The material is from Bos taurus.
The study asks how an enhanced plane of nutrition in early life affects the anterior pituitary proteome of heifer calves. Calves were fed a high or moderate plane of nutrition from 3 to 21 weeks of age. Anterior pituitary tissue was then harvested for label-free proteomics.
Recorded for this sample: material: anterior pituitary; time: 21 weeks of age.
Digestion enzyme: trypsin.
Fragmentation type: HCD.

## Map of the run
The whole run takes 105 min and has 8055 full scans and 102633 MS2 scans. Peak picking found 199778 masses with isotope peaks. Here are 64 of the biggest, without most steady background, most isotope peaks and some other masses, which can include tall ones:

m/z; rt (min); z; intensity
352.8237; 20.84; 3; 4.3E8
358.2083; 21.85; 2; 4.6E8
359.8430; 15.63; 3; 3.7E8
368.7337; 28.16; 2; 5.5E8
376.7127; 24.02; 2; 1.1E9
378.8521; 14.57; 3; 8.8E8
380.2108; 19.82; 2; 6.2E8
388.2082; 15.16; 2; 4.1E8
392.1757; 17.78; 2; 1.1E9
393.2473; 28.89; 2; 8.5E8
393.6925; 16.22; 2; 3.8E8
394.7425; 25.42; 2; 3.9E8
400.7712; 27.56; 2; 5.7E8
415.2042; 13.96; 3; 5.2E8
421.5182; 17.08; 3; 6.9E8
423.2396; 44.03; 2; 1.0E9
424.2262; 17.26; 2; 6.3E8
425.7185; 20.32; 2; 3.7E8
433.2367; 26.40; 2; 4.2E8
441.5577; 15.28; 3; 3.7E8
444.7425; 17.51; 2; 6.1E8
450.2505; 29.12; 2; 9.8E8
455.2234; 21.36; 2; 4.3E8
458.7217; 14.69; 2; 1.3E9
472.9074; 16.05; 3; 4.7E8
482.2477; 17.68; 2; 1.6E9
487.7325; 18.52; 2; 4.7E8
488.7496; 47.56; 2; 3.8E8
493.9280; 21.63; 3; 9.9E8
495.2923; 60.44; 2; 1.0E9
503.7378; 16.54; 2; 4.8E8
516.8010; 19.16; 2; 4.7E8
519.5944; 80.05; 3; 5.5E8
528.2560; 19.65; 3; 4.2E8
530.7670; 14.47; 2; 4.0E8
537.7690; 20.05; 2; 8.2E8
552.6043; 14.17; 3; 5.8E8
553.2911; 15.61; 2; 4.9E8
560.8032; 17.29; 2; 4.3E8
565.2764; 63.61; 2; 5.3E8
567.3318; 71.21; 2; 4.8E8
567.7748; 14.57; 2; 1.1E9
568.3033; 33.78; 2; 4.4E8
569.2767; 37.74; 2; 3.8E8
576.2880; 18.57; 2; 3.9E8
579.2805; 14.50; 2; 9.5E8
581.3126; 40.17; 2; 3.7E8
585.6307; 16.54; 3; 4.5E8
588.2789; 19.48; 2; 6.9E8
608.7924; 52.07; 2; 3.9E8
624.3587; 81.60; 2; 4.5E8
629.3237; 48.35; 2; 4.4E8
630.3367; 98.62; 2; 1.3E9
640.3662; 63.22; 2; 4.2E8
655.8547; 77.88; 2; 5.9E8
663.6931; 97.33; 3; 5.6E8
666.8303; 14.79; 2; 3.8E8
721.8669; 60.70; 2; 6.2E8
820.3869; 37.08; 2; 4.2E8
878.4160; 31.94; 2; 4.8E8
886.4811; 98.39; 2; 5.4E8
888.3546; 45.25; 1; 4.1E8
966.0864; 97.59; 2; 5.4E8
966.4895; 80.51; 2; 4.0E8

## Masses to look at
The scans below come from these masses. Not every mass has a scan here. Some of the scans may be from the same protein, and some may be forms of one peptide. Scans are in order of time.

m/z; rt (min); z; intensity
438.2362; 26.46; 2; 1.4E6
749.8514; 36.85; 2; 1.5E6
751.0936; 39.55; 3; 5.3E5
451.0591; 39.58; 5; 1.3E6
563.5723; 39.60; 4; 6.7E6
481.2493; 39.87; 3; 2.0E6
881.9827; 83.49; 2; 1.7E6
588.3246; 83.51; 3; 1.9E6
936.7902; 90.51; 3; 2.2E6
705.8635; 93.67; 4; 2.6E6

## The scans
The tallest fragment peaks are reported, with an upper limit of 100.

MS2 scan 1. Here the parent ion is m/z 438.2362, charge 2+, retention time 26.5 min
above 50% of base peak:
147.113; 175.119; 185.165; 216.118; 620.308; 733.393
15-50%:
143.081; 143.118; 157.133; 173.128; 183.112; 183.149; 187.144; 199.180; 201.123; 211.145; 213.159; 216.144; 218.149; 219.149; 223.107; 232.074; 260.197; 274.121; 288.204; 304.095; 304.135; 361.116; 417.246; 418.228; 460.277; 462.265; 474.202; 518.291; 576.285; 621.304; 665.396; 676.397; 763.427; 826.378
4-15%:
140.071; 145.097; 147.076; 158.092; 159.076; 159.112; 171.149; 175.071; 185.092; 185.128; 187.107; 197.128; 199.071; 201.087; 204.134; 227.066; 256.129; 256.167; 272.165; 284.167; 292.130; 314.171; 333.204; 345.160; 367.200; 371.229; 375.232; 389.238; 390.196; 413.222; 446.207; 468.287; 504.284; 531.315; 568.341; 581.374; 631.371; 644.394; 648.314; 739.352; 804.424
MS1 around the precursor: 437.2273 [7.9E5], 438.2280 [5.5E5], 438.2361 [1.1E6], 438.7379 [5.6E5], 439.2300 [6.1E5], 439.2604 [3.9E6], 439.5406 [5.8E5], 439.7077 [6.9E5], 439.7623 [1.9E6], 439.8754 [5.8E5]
Ions assigned: y(5) at 620.308; y(1) at 147.113; y(6) at 733.393; b(2) at 143.081; y(4) at 460.277; y(2) at 260.197; C(cam)AE internal at 361.116; LC(cam)AE internal at 474.202; y(7) at 804.424; ALC(cam) internal at 345.160; y(3) at 389.238; b(3) at 256.167; y(3)-H2O at 371.229; AEL internal at 314.171; y(6)++ at 367.200
What it could be:
- AALC(cam)AELK (confidence 0.99)
Source protein: Quinone oxidoreductase-like protein 2 (A6QQF5)

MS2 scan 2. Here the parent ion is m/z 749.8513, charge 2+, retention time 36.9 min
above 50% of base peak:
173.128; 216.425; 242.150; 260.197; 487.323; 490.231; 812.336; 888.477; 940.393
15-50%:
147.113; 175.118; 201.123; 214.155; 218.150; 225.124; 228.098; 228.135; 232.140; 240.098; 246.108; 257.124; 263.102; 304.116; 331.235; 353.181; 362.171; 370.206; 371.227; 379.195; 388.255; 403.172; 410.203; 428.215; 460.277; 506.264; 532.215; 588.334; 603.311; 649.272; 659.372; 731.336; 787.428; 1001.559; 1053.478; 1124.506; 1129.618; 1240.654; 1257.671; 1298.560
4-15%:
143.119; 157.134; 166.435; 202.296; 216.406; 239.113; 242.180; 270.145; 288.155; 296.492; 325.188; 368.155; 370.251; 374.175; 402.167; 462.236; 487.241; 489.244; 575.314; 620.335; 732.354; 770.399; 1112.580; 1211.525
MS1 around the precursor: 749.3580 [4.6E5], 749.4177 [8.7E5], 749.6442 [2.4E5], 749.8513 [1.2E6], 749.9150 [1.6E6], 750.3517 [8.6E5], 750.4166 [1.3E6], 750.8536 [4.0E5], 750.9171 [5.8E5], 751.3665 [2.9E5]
Ions assigned: y(6) at 812.336; a(2) at 173.128; y(7) at 940.393; y(8) at 1053.478; b(2) at 201.123; y(5) at 649.272; b(5)-H2O at 428.215; SSA-H2O internal at 228.098; SSA internal at 246.108; y(1) at 175.118; y(9) at 1124.506; y(2) at 232.140; y(4) at 489.244; b(3) at 288.155; b(3)-H2O at 270.145
What it could be:
- SLSSALQYC(cam)QEGR (confidence 0.99)
Source protein: Quinone oxidoreductase-like protein 2 (A6QQF5)
Apparently also in the isolation window: LQQQLTQAQEALK, 2+, precursor 749.91. Ions: y(1) at 147.113; b(2) at 242.150; y(2) at 260.197; y(3) at 331.235; b(3) at 370.206; y(4) at 460.277; y(5) at 588.334; y(6) at 659.372; y(7) at 787.428; y(8) at 888.477; y(9) at 1001.559; y(10) at 1129.618; y(11) at 1257.671

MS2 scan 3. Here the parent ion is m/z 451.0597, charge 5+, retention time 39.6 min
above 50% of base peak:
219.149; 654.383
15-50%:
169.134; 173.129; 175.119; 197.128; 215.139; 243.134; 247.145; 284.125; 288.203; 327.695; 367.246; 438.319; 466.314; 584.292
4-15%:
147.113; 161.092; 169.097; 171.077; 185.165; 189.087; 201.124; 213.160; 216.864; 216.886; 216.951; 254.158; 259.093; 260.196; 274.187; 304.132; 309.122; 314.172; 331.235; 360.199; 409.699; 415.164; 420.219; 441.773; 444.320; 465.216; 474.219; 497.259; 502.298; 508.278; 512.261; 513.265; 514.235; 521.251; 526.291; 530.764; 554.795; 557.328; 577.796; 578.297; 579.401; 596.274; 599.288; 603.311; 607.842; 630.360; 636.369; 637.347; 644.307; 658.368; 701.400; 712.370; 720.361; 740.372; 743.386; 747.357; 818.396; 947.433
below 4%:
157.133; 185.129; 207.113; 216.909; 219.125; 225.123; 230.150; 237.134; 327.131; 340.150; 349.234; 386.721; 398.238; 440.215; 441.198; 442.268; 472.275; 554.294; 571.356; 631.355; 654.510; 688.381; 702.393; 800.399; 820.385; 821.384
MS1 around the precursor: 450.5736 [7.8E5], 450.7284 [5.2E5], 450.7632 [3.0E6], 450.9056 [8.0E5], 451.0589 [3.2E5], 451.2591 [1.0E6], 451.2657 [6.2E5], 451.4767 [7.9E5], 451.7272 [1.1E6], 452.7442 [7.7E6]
Ions assigned: b(4) at 466.314; y(1) at 175.119; b(3) at 367.246; a(4) at 438.319; y(5) at 637.347; y(2) at 274.187; b(2) at 254.158; y(10)++ at 607.842; y(11)++ at 658.368; b(5) at 579.401; b(2)-NH3 at 237.134; b(3)-H2O at 349.234; y(12)+++ at 472.275
What it could be:
- RPLVIEEVTPRPVQPHEVR (confidence 0.90)
Source protein: Quinone oxidoreductase-like protein 2 (A6QQF5)

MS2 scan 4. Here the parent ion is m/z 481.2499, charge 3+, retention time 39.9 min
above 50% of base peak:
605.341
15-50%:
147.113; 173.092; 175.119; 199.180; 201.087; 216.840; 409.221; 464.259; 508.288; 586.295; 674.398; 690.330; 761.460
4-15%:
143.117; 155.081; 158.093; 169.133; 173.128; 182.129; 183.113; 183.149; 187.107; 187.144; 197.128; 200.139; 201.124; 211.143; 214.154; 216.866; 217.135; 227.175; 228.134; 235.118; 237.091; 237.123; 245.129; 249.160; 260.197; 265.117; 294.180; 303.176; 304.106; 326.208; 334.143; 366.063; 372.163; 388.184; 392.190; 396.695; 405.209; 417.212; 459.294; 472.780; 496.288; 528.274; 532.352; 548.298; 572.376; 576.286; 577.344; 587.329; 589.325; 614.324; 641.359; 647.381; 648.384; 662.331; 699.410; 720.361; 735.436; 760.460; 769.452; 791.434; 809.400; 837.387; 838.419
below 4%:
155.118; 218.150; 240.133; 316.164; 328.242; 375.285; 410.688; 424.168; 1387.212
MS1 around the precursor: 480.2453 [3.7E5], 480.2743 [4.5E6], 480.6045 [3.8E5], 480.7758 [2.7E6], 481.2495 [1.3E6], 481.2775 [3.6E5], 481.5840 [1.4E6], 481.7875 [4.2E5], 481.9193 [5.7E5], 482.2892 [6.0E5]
Ions assigned: y(5) at 605.341; b(5) at 690.330; y(3) at 409.221; y(4) at 508.288; y(1) at 175.119; b(4) at 576.286; a(6) at 809.400; y(1)-NH3 at 158.093; y(2)-NH3 at 245.129; y(5)++ at 303.176; y(3)-NH3 at 392.190; y(5)-H2O at 587.329; b(6) at 837.387; b(6)-NH3++ at 410.688
What it could be:
- YRQQNFPVFSR (confidence 0.99)
Source protein: Quinone oxidoreductase-like protein 2 (A6QQF5)

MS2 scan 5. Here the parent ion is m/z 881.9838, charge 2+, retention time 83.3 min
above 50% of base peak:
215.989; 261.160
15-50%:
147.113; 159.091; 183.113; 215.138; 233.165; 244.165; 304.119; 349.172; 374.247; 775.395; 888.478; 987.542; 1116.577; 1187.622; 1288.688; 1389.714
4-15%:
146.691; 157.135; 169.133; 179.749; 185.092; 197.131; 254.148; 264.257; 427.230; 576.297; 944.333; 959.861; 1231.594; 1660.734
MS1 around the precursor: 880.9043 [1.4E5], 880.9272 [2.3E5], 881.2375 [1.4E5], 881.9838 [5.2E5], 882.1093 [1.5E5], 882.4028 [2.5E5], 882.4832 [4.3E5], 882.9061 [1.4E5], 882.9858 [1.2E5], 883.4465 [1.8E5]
Ions assigned: b(2) at 261.160; a(2) at 233.165; y(8) at 888.478; y(7) at 775.395; y(10) at 1116.577; y(11) at 1187.622; y(9) at 987.542; y(3) at 349.172; y(13) at 1389.714; LT internal at 215.138; y(1) at 147.113; y(12) at 1288.688; b(3) at 374.247; AQQV internal at 427.230; y(5) at 576.297
What it could be:
- IFLTTAEVIAQQVSDK (confidence 0.99)
Source protein: Malic enzyme (ME1, B8Y898)

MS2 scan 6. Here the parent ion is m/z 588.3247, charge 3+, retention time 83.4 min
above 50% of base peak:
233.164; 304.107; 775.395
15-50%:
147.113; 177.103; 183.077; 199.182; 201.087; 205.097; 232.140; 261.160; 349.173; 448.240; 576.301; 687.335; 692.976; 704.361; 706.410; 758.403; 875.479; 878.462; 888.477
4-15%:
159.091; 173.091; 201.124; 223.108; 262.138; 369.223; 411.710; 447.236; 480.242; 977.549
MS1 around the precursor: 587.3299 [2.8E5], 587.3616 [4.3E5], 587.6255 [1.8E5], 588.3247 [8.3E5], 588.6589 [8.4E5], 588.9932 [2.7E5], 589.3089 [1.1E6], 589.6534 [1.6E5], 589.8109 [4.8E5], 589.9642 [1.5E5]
Same neutral mass as scan 5, at another charge and at about the same time. The peaks in common include that scan's b(2), y(1), y(3), y(5), y(7) and y(8).
Ions assigned: y(7) at 775.395; a(2) at 233.164; y(8) at 888.477; b(2) at 261.160; y(6) at 704.361; AE internal at 201.087; y(4) at 448.240; y(3) at 349.173; y(1) at 147.113; y(6)-NH3 at 687.335; y(5) at 576.301; b(7)-H2O at 758.403; b(8) at 875.479; AE-H2O internal at 183.077; TA internal at 173.091; y(2) at 262.138
What it could be:
- IFLTTAEVIAQQVSDK (confidence 0.99)
Source protein: Malic enzyme (ME1, B8Y898)

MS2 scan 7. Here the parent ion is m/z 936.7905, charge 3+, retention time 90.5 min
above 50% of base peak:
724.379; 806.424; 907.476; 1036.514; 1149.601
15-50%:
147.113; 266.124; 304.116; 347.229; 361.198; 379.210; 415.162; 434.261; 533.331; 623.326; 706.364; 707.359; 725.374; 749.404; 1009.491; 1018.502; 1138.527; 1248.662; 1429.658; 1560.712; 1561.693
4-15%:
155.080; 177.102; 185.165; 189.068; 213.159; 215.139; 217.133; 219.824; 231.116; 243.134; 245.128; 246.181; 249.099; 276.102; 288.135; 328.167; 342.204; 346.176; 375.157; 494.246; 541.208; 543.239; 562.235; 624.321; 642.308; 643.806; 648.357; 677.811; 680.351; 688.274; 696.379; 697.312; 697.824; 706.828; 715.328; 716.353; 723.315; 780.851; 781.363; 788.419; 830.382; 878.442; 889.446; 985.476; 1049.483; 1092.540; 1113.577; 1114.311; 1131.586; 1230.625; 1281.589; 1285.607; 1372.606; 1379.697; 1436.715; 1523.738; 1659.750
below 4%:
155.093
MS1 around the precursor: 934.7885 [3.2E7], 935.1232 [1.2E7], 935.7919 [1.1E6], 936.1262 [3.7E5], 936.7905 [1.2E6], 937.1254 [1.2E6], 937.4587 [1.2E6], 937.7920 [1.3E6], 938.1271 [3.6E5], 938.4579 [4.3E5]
Ions assigned: y(11) at 1149.601; y(8) at 806.424; y(9) at 907.476; y(10) at 1036.514; b(6) at 724.379; y(4) at 434.261; b(6)-H2O at 706.364; b(3) at 379.210; b(10) at 1138.527; y(12) at 1248.662; PGME internal at 415.162; b(13) at 1429.658; y(5) at 533.331; y(7) at 749.404; y(1) at 147.113; b(3)-H2O at 361.198; b(2) at 266.124; b(5) at 623.326; b(14) at 1560.712; y(10)-H2O at 1018.502; y(3) at 347.229; b(6)-NH3 at 707.359; b(9) at 1009.491; b(15) at 1659.750; b(13)-NH3++ at 706.828; b(11) at 1285.607; y(11)-H2O at 1131.586; y(14) at 1436.715; y(6) at 648.357; PFT internal at 346.176; VL internal at 213.159; y(15) at 1523.738; y(2) at 246.181; LE internal at 243.134; b(14)++ at 780.851; VL-CO internal at 185.165; PGMEF internal at 562.235; b(15)++ at 830.382; b(13)++ at 715.328; PFT-H2O internal at 328.167; PF internal at 245.128; y(13) at 1379.697; LE-CO internal at 215.139; PG internal at 155.080; b(8) at 878.442; y(9)-H2O at 889.446; SGM internal at 276.102; GM internal at 189.068; b(2)-NH3 at 249.099; PF-CO internal at 217.133; a(6) at 696.379; b(12)-H2O++ at 677.811; y(8)-H2O at 788.419; MV internal at 231.116; y(19)-H2O++ at 985.476; GMV internal at 288.135; VLE internal at 342.204
What it could be:
- HQLPFTPGMEFSGMVLETGTDVSTVK (confidence 0.99)
Source protein: Quinone oxidoreductase-like protein 2 (A6QQF5)

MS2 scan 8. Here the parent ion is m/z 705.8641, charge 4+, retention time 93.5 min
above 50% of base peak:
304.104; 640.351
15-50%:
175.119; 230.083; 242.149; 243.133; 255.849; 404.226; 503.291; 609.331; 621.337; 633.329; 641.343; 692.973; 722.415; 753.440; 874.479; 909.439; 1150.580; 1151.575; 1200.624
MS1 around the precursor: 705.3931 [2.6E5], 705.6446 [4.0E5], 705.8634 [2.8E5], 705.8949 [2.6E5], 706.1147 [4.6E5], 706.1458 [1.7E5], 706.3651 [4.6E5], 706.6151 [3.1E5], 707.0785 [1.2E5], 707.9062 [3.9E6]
Ions assigned: y(5) at 640.351; b(2) at 242.149; y(4) at 503.291; b(10) 13C at 1151.575; y(6) at 753.440; b(8) at 874.479; b(10) at 1150.580; y(10) at 1200.624; y(3) at 404.226; EL internal at 243.133; y(11)-H2O++ at 641.343; y(1) at 175.119
What it could be:
- IQPHIGEVFELEEVNDAFLHVTQR (confidence 0.90)
Source protein: Quinone oxidoreductase-like protein 2 (A6QQF5)

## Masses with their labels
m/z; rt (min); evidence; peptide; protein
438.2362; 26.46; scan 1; AALC(cam)AELK; Quinone oxidoreductase-like protein 2 (A6QQF5)
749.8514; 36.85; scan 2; SLSSALQYC(cam)QEGR; Quinone oxidoreductase-like protein 2 (A6QQF5)
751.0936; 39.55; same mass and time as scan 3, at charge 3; RPLVIEEVTPRPVQPHEVR; Quinone oxidoreductase-like protein 2 (A6QQF5)
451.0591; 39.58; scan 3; RPLVIEEVTPRPVQPHEVR; Quinone oxidoreductase-like protein 2 (A6QQF5)
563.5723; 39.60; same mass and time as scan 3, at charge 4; RPLVIEEVTPRPVQPHEVR; Quinone oxidoreductase-like protein 2 (A6QQF5)
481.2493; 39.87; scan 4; YRQQNFPVFSR; Quinone oxidoreductase-like protein 2 (A6QQF5)
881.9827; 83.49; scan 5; IFLTTAEVIAQQVSDK; ME1
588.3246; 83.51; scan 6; IFLTTAEVIAQQVSDK; ME1
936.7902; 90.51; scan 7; HQLPFTPGMEFSGMVLETGTDVSTVK; Quinone oxidoreductase-like protein 2 (A6QQF5)
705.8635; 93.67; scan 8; IQPHIGEVFELEEVNDAFLHVTQR; Quinone oxidoreductase-like protein 2 (A6QQF5)

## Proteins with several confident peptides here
- Scans 1, 2, 3, 4, 7 and 8: 6 peptides of Quinone oxidoreductase-like protein 2 (A6QQF5). These scans cover residues 28-54, 78-103 and 291-338 of its 349 residues.